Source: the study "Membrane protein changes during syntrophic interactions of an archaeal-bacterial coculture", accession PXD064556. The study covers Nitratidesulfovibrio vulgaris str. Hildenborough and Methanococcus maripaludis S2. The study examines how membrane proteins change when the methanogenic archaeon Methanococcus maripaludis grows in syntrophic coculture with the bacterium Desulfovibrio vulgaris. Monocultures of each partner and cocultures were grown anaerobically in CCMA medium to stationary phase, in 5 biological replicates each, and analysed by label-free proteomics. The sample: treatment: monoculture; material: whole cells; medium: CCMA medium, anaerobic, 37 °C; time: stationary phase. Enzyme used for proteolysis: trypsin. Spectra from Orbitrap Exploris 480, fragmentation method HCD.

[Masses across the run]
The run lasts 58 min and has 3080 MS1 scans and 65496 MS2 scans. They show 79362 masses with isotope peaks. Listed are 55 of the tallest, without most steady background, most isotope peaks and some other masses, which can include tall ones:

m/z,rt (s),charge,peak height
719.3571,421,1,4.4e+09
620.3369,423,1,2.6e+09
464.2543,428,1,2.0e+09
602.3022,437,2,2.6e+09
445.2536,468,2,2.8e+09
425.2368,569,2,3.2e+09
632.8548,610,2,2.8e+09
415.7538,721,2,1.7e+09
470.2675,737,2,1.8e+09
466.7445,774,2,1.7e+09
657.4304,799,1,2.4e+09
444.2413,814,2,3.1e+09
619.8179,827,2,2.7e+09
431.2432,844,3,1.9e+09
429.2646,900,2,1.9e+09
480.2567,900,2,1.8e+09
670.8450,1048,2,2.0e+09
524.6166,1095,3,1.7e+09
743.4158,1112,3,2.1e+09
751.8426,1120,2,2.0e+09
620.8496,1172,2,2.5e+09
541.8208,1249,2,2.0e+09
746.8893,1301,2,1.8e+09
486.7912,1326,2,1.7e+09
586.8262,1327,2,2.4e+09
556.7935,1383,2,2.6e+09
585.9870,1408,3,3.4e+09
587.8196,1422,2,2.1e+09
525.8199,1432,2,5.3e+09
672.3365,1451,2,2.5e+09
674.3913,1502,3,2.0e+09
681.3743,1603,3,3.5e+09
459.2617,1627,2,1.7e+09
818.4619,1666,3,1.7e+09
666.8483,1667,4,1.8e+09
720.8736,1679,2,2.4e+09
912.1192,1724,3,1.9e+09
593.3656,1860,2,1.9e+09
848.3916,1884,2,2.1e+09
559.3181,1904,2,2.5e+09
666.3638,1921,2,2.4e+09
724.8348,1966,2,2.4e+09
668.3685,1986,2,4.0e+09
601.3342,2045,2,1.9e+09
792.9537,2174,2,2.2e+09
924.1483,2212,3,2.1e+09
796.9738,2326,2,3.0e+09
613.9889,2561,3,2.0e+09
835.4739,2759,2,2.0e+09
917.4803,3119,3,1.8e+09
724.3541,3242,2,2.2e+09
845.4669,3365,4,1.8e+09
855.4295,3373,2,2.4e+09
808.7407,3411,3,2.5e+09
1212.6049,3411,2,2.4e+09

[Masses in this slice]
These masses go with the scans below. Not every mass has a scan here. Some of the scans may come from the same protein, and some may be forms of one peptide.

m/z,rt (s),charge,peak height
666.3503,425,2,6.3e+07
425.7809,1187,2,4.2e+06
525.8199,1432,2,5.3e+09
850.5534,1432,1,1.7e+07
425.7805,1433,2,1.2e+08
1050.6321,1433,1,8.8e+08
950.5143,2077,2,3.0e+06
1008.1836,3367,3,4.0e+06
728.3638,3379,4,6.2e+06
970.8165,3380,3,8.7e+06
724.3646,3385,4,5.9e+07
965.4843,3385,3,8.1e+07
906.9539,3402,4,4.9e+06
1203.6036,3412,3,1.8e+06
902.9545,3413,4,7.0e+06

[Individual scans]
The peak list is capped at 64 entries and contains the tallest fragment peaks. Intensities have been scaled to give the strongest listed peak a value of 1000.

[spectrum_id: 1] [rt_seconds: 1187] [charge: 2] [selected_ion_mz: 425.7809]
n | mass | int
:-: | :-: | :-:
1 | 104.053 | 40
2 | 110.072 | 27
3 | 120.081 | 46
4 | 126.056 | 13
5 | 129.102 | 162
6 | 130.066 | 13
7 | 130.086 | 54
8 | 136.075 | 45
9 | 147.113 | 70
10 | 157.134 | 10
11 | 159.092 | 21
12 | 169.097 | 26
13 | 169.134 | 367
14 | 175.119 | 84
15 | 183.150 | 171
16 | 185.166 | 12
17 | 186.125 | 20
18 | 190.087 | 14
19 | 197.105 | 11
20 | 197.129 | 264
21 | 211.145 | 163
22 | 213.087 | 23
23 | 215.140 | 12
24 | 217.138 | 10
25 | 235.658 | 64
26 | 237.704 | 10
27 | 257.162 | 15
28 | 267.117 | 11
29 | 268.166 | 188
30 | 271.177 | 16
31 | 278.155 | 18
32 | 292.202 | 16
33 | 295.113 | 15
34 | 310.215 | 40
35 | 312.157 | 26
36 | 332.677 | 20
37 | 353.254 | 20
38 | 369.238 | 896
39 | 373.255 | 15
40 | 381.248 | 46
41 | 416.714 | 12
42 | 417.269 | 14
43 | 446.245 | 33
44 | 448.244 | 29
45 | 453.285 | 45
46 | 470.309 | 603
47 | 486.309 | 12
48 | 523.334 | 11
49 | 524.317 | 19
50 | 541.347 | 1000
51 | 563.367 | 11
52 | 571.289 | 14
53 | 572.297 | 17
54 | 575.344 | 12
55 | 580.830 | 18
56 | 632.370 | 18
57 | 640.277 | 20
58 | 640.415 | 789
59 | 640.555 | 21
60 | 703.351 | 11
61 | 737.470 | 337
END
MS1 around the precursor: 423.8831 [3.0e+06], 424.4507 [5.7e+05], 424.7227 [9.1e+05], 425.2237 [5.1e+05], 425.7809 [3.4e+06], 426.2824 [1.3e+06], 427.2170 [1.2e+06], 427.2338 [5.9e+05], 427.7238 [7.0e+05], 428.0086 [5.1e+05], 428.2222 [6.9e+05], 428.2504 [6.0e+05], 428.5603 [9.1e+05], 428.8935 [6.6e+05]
Peak labels: 169.097 -> internal AP, 169.134 -> internal PV-CO, 175.119 -> y1, 183.150 -> a2, 197.129 -> internal PV, 211.145 -> b2, 235.658 -> y4(2+), 257.162 -> y2-NH3, 268.166 -> internal PVA, 271.177 -> y5(2+), 292.202 -> b3-H2O, 310.215 -> b3, 353.254 -> a4, 369.238 -> y7(2+), 373.255 -> y3, 381.248 -> b4, 417.269 -> prec-NH3(2+), 453.285 -> y4-NH3, 470.309 -> y4, 524.317 -> y5-NH3, 541.347 -> y5, 640.415 -> y6, 737.470 -> y7
Best candidate: LPVAPVVR
How sure: 0.99
Close rivals: none close
Source protein: Archaeal histone A (HMmA, Q6M085)

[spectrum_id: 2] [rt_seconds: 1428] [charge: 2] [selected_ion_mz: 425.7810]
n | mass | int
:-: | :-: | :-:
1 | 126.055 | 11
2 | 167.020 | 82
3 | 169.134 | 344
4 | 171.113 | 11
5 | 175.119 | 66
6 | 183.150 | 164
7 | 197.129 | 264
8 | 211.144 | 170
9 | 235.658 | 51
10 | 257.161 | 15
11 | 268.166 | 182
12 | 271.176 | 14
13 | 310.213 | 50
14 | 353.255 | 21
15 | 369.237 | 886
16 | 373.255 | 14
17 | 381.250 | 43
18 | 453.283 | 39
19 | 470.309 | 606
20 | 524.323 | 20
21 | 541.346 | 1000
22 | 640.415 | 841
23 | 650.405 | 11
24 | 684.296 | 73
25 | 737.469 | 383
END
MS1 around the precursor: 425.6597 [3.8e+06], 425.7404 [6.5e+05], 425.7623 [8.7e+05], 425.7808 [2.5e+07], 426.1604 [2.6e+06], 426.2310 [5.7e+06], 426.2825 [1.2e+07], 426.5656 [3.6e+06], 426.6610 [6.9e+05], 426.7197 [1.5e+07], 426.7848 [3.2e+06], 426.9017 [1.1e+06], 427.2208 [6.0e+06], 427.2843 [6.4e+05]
Same precursor as scan 1, but 4 min later. Recurring here: scan 1's y3, y4, y4(2+), y5, y5(2+), y6, y7 and y7(2+).
Peak labels: 169.134 -> internal PV-CO, 171.113 -> internal VA, 175.119 -> y1, 183.150 -> a2, 197.129 -> internal PV, 211.144 -> b2, 235.658 -> y4(2+), 257.161 -> y2-NH3, 268.166 -> internal PVA, 271.176 -> y5(2+), 310.213 -> b3, 353.255 -> a4, 369.237 -> y7(2+), 373.255 -> y3, 381.250 -> b4, 453.283 -> y4-NH3, 470.309 -> y4, 524.323 -> y5-NH3, 541.346 -> y5, 640.415 -> y6, 737.469 -> y7
Best candidate: LPVAPVVR
How sure: 0.99
Close rivals: none close
Source protein: Archaeal histone A (HMmA, Q6M085)

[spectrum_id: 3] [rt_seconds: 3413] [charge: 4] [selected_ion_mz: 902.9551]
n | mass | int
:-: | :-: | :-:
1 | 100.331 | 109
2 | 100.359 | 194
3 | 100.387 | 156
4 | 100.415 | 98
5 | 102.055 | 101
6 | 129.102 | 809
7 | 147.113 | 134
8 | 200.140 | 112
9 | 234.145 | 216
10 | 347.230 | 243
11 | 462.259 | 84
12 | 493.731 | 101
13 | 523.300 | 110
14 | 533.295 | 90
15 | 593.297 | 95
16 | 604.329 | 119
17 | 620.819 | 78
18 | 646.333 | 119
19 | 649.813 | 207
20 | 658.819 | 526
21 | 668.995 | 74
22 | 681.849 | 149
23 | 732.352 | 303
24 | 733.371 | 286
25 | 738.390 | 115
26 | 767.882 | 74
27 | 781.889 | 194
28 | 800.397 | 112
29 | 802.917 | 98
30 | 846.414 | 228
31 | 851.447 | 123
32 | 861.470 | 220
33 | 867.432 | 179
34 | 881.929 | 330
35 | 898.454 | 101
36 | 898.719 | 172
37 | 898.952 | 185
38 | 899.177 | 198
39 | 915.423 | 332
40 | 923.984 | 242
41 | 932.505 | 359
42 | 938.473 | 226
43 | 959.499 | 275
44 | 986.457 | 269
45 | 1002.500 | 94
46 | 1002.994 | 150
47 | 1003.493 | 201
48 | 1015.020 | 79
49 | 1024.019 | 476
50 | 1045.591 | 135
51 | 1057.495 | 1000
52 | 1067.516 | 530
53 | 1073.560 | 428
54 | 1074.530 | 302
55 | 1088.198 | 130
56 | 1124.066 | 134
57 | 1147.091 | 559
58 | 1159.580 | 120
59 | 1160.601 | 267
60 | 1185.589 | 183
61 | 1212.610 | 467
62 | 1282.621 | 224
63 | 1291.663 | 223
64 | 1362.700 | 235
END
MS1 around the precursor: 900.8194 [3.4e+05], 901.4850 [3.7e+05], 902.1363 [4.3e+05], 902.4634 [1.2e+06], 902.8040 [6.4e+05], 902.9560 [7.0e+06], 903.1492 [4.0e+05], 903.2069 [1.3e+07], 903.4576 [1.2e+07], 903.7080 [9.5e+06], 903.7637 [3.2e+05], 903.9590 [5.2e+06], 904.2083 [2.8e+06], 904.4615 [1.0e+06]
Peak labels: 102.055 -> Imm-E, 129.102 -> y1-H2O, 147.113 -> y1, 200.140 -> internal AK, 234.145 -> y2, 347.230 -> y3, 462.259 -> y4, 493.731 -> b10(2+), 523.300 -> y10(2+), 533.295 -> y5, 593.297 -> b12(2+), 604.329 -> y6, 646.333 -> y12(2+), 649.813 -> b13-H2O(2+), 658.819 -> b13(2+), 668.995 -> b19(3+), 681.849 -> y13(2+), 732.352 -> b14(2+), 733.371 -> y7, 738.390 -> y14(2+), 781.889 -> b15(2+), 800.397 -> b8, 802.917 -> y15(2+), 846.414 -> b16(2+), 851.447 -> y23(3+), 861.470 -> y8, 867.432 -> y16(2+), 881.929 -> b17(2+), 898.454 -> prec-H2O(4+), 915.423 -> b9, 923.984 -> y17(2+), 932.505 -> y9, 938.473 -> b18(2+), 959.499 -> y18(2+), 986.457 -> b10, 1002.500 -> b28(3+), 1002.994 -> b19(2+), 1003.493 -> b19(2+) isotope, 1015.020 -> y19-H2O(2+), 1024.019 -> y19(2+), 1045.591 -> y10, 1057.495 -> b11, 1067.516 -> b20(2+), 1073.560 -> y20(2+), 1088.198 -> b31(3+), 1124.066 -> b21(2+), 1147.091 -> y21(2+), 1159.580 -> b22(2+), 1185.589 -> b12, 1212.610 -> y22(2+), 1282.621 -> b24(2+), 1291.663 -> y12, 1362.700 -> y13
Best candidate: AGAERVSEDAAKMFVEALEEIAMDIAKEAADLSK
How sure: 0.99
Close rivals: none close
Source protein: Archaeal histone A (HMmA, Q6M085)

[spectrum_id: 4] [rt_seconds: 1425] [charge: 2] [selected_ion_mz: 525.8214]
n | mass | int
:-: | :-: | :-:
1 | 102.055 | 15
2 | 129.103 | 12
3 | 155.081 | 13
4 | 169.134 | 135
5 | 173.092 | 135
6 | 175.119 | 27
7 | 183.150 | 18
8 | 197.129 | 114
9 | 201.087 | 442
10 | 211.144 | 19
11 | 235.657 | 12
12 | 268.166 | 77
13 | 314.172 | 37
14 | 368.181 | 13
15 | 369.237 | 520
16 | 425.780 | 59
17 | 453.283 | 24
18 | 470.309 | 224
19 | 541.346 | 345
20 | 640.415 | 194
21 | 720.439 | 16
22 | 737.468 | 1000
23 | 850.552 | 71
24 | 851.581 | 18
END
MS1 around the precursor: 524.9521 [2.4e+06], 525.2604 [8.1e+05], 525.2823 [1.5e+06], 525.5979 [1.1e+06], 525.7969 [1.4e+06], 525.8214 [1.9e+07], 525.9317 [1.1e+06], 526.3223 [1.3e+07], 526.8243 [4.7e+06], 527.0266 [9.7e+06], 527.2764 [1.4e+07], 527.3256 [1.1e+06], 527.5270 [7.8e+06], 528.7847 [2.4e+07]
Relative to scan 2, this peptide measures about 200.08 Da heavier. The two peak together, so the shorter may have broken off the longer in the ion source. Recurring here: scan 2's y1, y4, y5, y6, y7 and y7(2+).
Peak labels: 102.055 -> Imm-E, 169.134 -> internal PV-CO, 173.092 -> a2, 175.119 -> y1, 183.150 -> internal LP-CO, 197.129 -> internal PV, 201.087 -> b2, 211.144 -> internal LP, 268.166 -> internal PVA, 314.172 -> b3, 369.237 -> y7(2+), 425.780 -> y8(2+), 453.283 -> y4-NH3, 470.309 -> y4, 541.346 -> y5, 640.415 -> y6, 720.439 -> y7-NH3, 737.468 -> y7, 850.552 -> y8
Best candidate: AELPVAPVVR
How sure: 0.99
Close rivals: none close
Source protein: Archaeal histone A (HMmA, Q6M085)

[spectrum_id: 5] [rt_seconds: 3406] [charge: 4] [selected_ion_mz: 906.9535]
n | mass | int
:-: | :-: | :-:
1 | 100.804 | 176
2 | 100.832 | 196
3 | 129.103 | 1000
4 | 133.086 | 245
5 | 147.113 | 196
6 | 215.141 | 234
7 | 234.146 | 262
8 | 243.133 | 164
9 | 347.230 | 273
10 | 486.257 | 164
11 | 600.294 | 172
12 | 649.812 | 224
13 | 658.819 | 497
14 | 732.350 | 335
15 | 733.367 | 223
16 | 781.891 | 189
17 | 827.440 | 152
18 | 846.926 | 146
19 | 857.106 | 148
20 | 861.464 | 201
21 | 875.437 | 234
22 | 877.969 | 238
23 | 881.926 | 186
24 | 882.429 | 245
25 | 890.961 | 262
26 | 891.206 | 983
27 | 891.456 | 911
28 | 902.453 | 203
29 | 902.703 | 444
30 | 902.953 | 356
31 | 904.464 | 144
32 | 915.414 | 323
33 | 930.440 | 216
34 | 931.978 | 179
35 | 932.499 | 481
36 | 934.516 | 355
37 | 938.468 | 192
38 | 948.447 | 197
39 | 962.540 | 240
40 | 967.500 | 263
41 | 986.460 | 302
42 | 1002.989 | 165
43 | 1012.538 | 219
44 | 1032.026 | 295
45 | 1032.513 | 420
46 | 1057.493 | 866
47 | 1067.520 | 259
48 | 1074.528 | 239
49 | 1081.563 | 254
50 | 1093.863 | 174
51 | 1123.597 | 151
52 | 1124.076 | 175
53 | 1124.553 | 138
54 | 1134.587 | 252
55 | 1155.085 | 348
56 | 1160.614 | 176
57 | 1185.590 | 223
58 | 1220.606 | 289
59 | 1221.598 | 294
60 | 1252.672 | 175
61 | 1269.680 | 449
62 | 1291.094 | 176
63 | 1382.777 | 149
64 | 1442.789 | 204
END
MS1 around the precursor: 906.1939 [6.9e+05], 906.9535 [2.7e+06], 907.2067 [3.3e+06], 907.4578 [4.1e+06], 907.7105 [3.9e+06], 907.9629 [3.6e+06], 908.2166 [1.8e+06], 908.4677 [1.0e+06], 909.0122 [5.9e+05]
Compared with scan 3, the neutral mass is about 15.99 Da heavier. Shared peaks include that scan's b19(2+), b20(2+), y1, y2, y3, y7, y8 and y9. Shifted by that mass, divided by the ion's charge: that scan's y16(2+) to 875.437, y17(2+) to 931.978, y18(2+) to 967.500, y19(2+) to 1032.026, y20(2+) to 1081.563.
Peak labels: 129.103 -> y1-H2O, 147.113 -> y1, 215.141 -> internal LE-CO, 234.146 -> y2, 243.133 -> internal LE, 347.230 -> y3, 649.812 -> b13-H2O(2+), 658.819 -> b13(2+), 732.350 -> b14(2+), 733.367 -> y7, 781.891 -> b15(2+), 861.464 -> y8, 875.437 -> y16(2+), 881.926 -> b17(2+), 882.429 -> b17(2+) isotope, 902.453 -> prec-H2O(4+), 902.703 -> prec-NH3(4+), 902.953 -> prec-NH3(4+) isotope, 915.414 -> b9, 931.978 -> y17(2+), 932.499 -> y9, 938.468 -> b18(2+), 967.500 -> y18(2+), 986.460 -> b10, 1002.989 -> b19(2+), 1032.026 -> y19(2+), 1057.493 -> b11, 1067.520 -> b20(2+), 1081.563 -> y20(2+), 1155.085 -> y21(2+), 1160.614 -> y11, 1185.590 -> b12, 1220.606 -> y22(2+)
Best candidate: AGAERVSEDAAKMFVEALEEIAM(+15.99)DIAKEAADLSK
How sure: 0.99
Close rivals: none close
Source protein: Archaeal histone A (HMmA, Q6M085)

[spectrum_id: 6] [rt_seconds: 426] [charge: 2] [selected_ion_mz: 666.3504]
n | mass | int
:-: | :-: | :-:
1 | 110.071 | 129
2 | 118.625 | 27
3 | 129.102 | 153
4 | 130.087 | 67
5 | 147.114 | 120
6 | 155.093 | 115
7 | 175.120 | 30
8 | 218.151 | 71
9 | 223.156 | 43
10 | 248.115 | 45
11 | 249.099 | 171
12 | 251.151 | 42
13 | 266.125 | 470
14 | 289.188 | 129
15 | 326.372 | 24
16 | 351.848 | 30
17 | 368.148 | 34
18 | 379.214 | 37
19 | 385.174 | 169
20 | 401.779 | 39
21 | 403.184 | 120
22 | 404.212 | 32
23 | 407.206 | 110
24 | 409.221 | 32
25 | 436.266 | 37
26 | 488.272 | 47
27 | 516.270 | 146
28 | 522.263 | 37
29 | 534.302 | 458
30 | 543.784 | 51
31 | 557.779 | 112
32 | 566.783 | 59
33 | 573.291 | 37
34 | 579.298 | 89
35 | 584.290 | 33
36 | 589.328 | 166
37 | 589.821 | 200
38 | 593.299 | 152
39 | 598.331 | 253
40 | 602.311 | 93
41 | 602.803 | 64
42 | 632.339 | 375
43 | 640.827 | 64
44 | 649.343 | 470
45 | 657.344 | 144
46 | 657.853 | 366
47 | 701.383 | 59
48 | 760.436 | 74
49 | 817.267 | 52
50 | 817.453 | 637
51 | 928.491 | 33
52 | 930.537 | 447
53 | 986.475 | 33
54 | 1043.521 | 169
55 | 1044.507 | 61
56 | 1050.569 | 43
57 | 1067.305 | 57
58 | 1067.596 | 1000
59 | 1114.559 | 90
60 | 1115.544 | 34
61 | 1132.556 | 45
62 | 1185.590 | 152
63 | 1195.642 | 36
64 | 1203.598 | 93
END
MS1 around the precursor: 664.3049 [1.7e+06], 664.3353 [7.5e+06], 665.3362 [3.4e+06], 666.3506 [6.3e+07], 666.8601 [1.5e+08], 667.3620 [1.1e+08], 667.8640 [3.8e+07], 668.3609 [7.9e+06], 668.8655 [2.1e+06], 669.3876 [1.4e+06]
Peak labels: 129.102 -> y1-H2O, 130.087 -> y1-NH3, 147.114 -> y1, 218.151 -> y2, 289.188 -> y3, 404.212 -> y4, 522.263 -> b10(2+), 557.779 -> b11(2+), 566.783 -> y11(2+), 584.290 -> b12-H2O(2+), 593.299 -> b12(2+), 602.311 -> y12(2+), 657.344 -> prec-H2O(2+), 928.491 -> b9, 986.475 -> y9-H2O, 1043.521 -> b10, 1114.559 -> b11, 1115.544 -> y11-NH3, 1132.556 -> y11, 1185.590 -> b12, 1203.598 -> y12
Best candidate: KAGAERVSEDAAK
How sure: 0.99
Close rivals: none close
Source protein: Archaeal histone A (HMmA, Q6M085)
Likely interfering peptide: HQHIGKPSSVSR, charge 2, m/z 666.86; its peaks: 175.120 -> y1, 266.125 -> b2, 403.184 -> b3, 516.270 -> b4, 573.291 -> b5, 632.339 -> y6, 701.383 -> b6, 760.436 -> y7, 817.453 -> y8, 930.537 -> y9, 1067.596 -> y10

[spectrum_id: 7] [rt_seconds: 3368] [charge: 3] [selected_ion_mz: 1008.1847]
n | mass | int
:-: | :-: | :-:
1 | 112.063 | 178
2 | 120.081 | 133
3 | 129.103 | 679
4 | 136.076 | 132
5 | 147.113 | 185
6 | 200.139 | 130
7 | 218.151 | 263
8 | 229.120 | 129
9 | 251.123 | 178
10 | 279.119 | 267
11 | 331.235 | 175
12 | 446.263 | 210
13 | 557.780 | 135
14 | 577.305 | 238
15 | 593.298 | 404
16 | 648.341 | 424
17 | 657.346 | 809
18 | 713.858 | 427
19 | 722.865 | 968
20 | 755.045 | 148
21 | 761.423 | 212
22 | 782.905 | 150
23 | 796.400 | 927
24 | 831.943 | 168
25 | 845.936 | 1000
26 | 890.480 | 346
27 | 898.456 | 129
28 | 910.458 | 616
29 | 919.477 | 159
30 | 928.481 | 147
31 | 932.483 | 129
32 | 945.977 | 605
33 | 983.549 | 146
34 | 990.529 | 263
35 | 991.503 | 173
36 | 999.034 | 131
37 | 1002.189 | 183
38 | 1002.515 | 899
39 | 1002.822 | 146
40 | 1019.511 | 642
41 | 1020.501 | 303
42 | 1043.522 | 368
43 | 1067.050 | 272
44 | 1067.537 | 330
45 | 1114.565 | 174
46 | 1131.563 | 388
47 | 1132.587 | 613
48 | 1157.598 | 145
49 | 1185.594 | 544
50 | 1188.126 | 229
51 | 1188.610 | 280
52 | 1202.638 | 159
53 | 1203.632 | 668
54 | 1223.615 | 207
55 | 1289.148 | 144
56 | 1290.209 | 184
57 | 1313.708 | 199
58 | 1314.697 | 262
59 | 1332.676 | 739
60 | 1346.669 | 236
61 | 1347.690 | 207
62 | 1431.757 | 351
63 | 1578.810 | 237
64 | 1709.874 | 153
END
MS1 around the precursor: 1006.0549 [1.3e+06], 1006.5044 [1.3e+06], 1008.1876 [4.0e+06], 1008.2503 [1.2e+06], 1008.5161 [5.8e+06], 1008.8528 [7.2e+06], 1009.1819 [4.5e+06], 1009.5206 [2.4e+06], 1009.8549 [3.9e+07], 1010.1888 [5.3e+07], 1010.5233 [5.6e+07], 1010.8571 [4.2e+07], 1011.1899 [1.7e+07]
Against scan 6, this peptide measures about 1690.85 Da heavier. The peaks in common include that scan's b9, b10, b11, b11(2+), b12, b12(2+), y1 and y2.
Peak labels: 120.081 -> Imm-F, 129.103 -> y1-H2O, 147.113 -> y1, 200.139 -> b2, 218.151 -> y2, 229.120 -> b5(2+), 251.123 -> internal MF-CO, 279.119 -> internal MF, 331.235 -> y3, 446.263 -> y4, 557.780 -> b11(2+), 577.305 -> y5, 593.298 -> b12(2+), 648.341 -> y6, 657.346 -> b13(2+), 713.858 -> b14-H2O(2+), 722.865 -> b14(2+), 761.423 -> y7, 796.400 -> b15(2+), 845.936 -> b16(2+), 890.480 -> y8, 910.458 -> b17(2+), 919.477 -> y16(2+), 928.481 -> b9, 945.977 -> b18(2+), 990.529 -> y18(2+), 1002.189 -> prec-H2O(3+), 1002.515 -> b19(2+), 1019.511 -> y9, 1043.522 -> b10, 1067.050 -> b20(2+), 1114.565 -> b11, 1131.563 -> b21(2+), 1132.587 -> y10, 1157.598 -> a12, 1185.594 -> b12, 1203.632 -> y11, 1223.615 -> b23(2+), 1289.148 -> b24(2+), 1332.676 -> y12, 1346.669 -> b25(2+), 1431.757 -> y13, 1578.810 -> y14, 1709.874 -> y15
Best candidate: KAGAERVSEDAAKMFVEALEEIAMDIAK
How sure: 0.99
Close rivals: none close
Source protein: Archaeal histone A (HMmA, Q6M085)

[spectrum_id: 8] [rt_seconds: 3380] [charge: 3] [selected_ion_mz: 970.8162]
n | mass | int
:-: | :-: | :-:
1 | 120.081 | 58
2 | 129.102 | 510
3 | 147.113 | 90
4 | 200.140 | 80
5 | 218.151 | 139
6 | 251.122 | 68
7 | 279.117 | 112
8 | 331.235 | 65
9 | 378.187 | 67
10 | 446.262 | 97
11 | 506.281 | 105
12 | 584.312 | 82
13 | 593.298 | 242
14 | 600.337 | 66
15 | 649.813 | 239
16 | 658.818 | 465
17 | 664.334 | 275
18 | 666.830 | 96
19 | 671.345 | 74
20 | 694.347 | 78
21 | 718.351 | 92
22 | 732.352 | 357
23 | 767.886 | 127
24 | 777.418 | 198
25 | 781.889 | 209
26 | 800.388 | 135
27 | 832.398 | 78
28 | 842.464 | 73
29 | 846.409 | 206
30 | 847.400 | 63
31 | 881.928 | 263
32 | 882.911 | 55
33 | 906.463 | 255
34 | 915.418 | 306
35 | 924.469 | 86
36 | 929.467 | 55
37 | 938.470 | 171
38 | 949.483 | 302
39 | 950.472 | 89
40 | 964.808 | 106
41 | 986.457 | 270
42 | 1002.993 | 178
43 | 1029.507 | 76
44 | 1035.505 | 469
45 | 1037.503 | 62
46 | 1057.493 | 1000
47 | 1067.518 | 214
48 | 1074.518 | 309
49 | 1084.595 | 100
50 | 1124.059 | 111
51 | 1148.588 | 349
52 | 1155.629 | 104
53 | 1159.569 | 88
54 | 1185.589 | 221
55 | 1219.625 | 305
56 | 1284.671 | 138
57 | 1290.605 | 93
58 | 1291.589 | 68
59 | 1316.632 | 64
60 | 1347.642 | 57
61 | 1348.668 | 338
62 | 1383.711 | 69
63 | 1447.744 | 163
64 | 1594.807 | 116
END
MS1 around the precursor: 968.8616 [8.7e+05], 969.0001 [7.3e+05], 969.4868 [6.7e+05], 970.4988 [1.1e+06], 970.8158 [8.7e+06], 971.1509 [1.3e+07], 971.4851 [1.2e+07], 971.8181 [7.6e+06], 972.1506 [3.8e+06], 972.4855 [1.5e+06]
Compared with scan 5, this peptide measures about 714.36 Da lighter. The peaks in common include that scan's b13(2+), b14(2+), b15(2+), b17(2+), b18(2+), b19(2+), b20(2+) and y1. Shifted by that mass: scan 5's y11 to 446.262 (y4 here).
Peak labels: 120.081 -> Imm-F, 129.102 -> y1-H2O, 147.113 -> y1, 200.140 -> y2-H2O, 218.151 -> y2, 251.122 -> internal MF-CO, 279.117 -> internal MF, 331.235 -> y3, 378.187 -> internal MFV, 446.262 -> y4, 506.281 -> internal KMFV, 584.312 -> b6, 593.298 -> y5, 600.337 -> y6-CH4SO, 649.813 -> b13-H2O(2+), 658.818 -> b13(2+), 664.334 -> y6, 671.345 -> b7, 732.352 -> b14(2+), 777.418 -> y7, 781.889 -> b15(2+), 800.388 -> b8, 842.464 -> y8-CH4SO, 846.409 -> b16(2+), 881.928 -> b17(2+), 906.463 -> y8, 915.418 -> b9, 929.467 -> b18-H2O(2+), 938.470 -> b18(2+), 949.483 -> prec-CH4SO(3+), 964.808 -> prec-H2O(3+), 986.457 -> b10, 1002.993 -> b19(2+), 1035.505 -> y9, 1057.493 -> b11, 1067.518 -> b20(2+), 1084.595 -> y10-CH4SO, 1124.059 -> b21(2+), 1148.588 -> y10, 1155.629 -> y11-CH4SO, 1159.569 -> b22(2+), 1185.589 -> b12, 1219.625 -> y11, 1284.671 -> y12-CH4SO, 1290.605 -> b24(2+), 1316.632 -> b13, 1348.668 -> y12, 1447.744 -> y13, 1594.807 -> y14
Best candidate: AGAERVSEDAAKMFVEALEEIAM(+15.99)DIAK
How sure: 0.99
Close rivals: none close
Source protein: Archaeal histone A (HMmA, Q6M085)

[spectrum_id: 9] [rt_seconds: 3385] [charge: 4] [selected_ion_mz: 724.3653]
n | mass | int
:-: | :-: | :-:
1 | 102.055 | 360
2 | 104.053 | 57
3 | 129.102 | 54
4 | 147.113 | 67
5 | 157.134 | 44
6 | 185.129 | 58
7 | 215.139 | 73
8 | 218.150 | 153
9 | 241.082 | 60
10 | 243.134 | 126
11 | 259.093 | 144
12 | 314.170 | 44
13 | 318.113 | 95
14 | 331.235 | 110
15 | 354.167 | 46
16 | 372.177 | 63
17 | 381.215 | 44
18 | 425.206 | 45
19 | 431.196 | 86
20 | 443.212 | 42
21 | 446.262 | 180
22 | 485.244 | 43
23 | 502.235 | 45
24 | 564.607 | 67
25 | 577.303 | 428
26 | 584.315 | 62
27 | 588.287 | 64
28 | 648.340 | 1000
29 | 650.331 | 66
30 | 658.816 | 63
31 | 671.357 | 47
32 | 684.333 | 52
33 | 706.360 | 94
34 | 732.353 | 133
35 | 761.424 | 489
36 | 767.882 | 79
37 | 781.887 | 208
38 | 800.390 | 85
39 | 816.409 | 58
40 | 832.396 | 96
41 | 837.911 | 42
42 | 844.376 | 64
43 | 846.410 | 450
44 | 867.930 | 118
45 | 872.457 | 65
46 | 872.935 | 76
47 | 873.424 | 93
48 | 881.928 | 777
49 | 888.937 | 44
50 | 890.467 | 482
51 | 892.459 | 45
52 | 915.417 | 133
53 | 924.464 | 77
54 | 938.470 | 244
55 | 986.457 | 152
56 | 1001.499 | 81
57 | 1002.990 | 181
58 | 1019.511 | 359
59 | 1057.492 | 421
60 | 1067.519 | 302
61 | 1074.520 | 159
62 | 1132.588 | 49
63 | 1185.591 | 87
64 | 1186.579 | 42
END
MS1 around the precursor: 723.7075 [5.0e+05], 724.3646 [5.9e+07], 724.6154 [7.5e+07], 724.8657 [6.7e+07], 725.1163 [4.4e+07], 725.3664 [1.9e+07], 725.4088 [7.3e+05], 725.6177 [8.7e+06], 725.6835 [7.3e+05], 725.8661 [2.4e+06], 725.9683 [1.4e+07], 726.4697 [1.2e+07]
Compared with scan 8, this peptide measures about 15.99 Da lighter. The peaks in common include that scan's b17(2+), b18(2+), b19(2+), b20(2+), y1, y2, y3 and y4. Moved by the same mass: that scan's y5 to 577.303, y6 to 648.340, y7 to 761.424, y8 to 890.467, y9 to 1019.511.
Peak labels: 102.055 -> Imm-E, 104.053 -> Imm-M, 129.102 -> y1-H2O, 147.113 -> y1, 157.134 -> internal AL-CO, 185.129 -> internal AL, 215.139 -> internal LE-CO, 218.150 -> y2, 241.082 -> internal EE-H2O, 243.134 -> internal LE, 259.093 -> internal EE, 314.170 -> internal EAL, 318.113 -> internal AMD, 331.235 -> y3, 354.167 -> internal LEE-H2O, 372.177 -> internal LEE, 381.215 -> y7(2+), 431.196 -> internal IAMD, 443.212 -> internal EALE, 446.262 -> y4, 485.244 -> b5, 564.607 -> b16(3+), 577.303 -> y5, 584.315 -> b6, 588.287 -> b17(3+), 648.340 -> y6, 658.816 -> b13(2+), 732.353 -> b14(2+), 761.424 -> y7, 781.887 -> b15(2+), 800.390 -> b8, 846.410 -> b16(2+), 872.457 -> y8-H2O, 881.928 -> b17(2+), 890.467 -> y8, 915.417 -> b9, 938.470 -> b18(2+), 986.457 -> b10, 1001.499 -> y9-H2O, 1002.990 -> b19(2+), 1019.511 -> y9, 1057.492 -> b11, 1067.519 -> b20(2+), 1132.588 -> y10, 1185.591 -> b12
Best candidate: AGAERVSEDAAKMFVEALEEIAMDIAK
How sure: 0.99
Close rivals: none close
Source protein: Archaeal histone A (HMmA, Q6M085)

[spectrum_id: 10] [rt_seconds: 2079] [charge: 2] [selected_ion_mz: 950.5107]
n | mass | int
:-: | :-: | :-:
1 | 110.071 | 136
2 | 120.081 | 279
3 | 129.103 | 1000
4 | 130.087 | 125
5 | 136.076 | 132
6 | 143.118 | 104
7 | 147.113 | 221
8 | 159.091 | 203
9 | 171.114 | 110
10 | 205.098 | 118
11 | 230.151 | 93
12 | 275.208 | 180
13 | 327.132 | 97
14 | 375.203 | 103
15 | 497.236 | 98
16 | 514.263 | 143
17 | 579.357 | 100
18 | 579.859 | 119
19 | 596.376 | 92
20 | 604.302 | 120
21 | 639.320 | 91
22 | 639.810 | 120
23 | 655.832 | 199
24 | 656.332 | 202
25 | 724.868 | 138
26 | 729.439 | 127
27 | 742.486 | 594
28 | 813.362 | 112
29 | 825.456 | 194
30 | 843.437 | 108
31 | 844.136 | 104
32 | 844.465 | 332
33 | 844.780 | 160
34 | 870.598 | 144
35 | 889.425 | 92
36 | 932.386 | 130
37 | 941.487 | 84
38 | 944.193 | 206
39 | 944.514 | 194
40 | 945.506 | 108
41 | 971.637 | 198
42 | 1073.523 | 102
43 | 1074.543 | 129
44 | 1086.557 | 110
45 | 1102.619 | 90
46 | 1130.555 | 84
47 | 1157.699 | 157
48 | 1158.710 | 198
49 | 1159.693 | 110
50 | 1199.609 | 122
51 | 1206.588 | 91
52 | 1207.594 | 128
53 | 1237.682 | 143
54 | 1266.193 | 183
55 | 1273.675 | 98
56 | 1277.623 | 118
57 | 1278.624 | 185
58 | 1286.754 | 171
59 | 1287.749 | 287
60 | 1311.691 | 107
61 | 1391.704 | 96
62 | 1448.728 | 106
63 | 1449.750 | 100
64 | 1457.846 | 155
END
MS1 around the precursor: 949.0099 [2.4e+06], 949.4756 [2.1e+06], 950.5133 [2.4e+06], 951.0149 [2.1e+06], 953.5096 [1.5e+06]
Peak labels: none made
Best candidate: none found

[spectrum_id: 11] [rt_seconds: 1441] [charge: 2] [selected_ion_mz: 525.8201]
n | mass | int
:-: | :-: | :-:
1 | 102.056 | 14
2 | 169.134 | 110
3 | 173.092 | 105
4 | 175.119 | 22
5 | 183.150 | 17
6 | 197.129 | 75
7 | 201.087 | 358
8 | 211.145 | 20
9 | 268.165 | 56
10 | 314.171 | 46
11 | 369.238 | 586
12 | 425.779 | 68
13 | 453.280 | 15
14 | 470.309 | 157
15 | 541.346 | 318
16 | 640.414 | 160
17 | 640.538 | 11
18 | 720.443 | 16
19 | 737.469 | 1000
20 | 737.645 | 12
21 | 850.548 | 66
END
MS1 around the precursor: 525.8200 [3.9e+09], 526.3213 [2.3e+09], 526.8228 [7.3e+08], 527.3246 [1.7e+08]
Same precursor as scan 4 and at about the same time. Recurring here: that scan's y1, y4, y5, y6, y7, y7(2+), y8 and y8(2+).
Peak labels: 102.056 -> Imm-E, 169.134 -> internal PV-CO, 173.092 -> a2, 175.119 -> y1, 183.150 -> internal LP-CO, 197.129 -> internal PV, 201.087 -> b2, 211.145 -> internal LP, 268.165 -> internal PVA, 314.171 -> b3, 369.238 -> y7(2+), 425.779 -> y8(2+), 453.280 -> y4-NH3, 470.309 -> y4, 541.346 -> y5, 640.414 -> y6, 720.443 -> y7-NH3, 737.469 -> y7, 850.548 -> y8
Best candidate: AELPVAPVVR
How sure: 0.99
Close rivals: none close
Source protein: Archaeal histone A (HMmA, Q6M085)

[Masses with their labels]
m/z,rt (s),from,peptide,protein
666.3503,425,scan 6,KAGAERVSEDAAK,HMmA
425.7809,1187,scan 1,LPVAPVVR,HMmA
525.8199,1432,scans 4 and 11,AELPVAPVVR,HMmA
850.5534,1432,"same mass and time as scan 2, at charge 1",LPVAPVVR,HMmA
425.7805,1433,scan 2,LPVAPVVR,HMmA
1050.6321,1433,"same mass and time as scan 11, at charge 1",AELPVAPVVR,HMmA
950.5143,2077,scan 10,no label,-
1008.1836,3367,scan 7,KAGAERVSEDAAKMFVEALEEIAMDIAK,HMmA
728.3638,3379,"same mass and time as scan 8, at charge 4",AGAERVSEDAAKMFVEALEEIAM(+15.99)DIAK,HMmA
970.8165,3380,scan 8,AGAERVSEDAAKMFVEALEEIAM(+15.99)DIAK,HMmA
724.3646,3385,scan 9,AGAERVSEDAAKMFVEALEEIAMDIAK,HMmA
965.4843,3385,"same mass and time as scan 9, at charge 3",AGAERVSEDAAKMFVEALEEIAMDIAK,HMmA
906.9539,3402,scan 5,AGAERVSEDAAKMFVEALEEIAM(+15.99)DIAKEAADLSK,HMmA
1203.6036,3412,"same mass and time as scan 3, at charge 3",AGAERVSEDAAKMFVEALEEIAMDIAKEAADLSK,HMmA
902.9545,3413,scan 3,AGAERVSEDAAKMFVEALEEIAMDIAKEAADLSK,HMmA

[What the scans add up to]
- Scans 1, 2, 3, 4, 5, 6, 7, 8, 9 and 11: 6 peptides of Archaeal histone A (HMmA, Q6M085). These scans cover residues 2-11 and 15-49 of its 67 residues.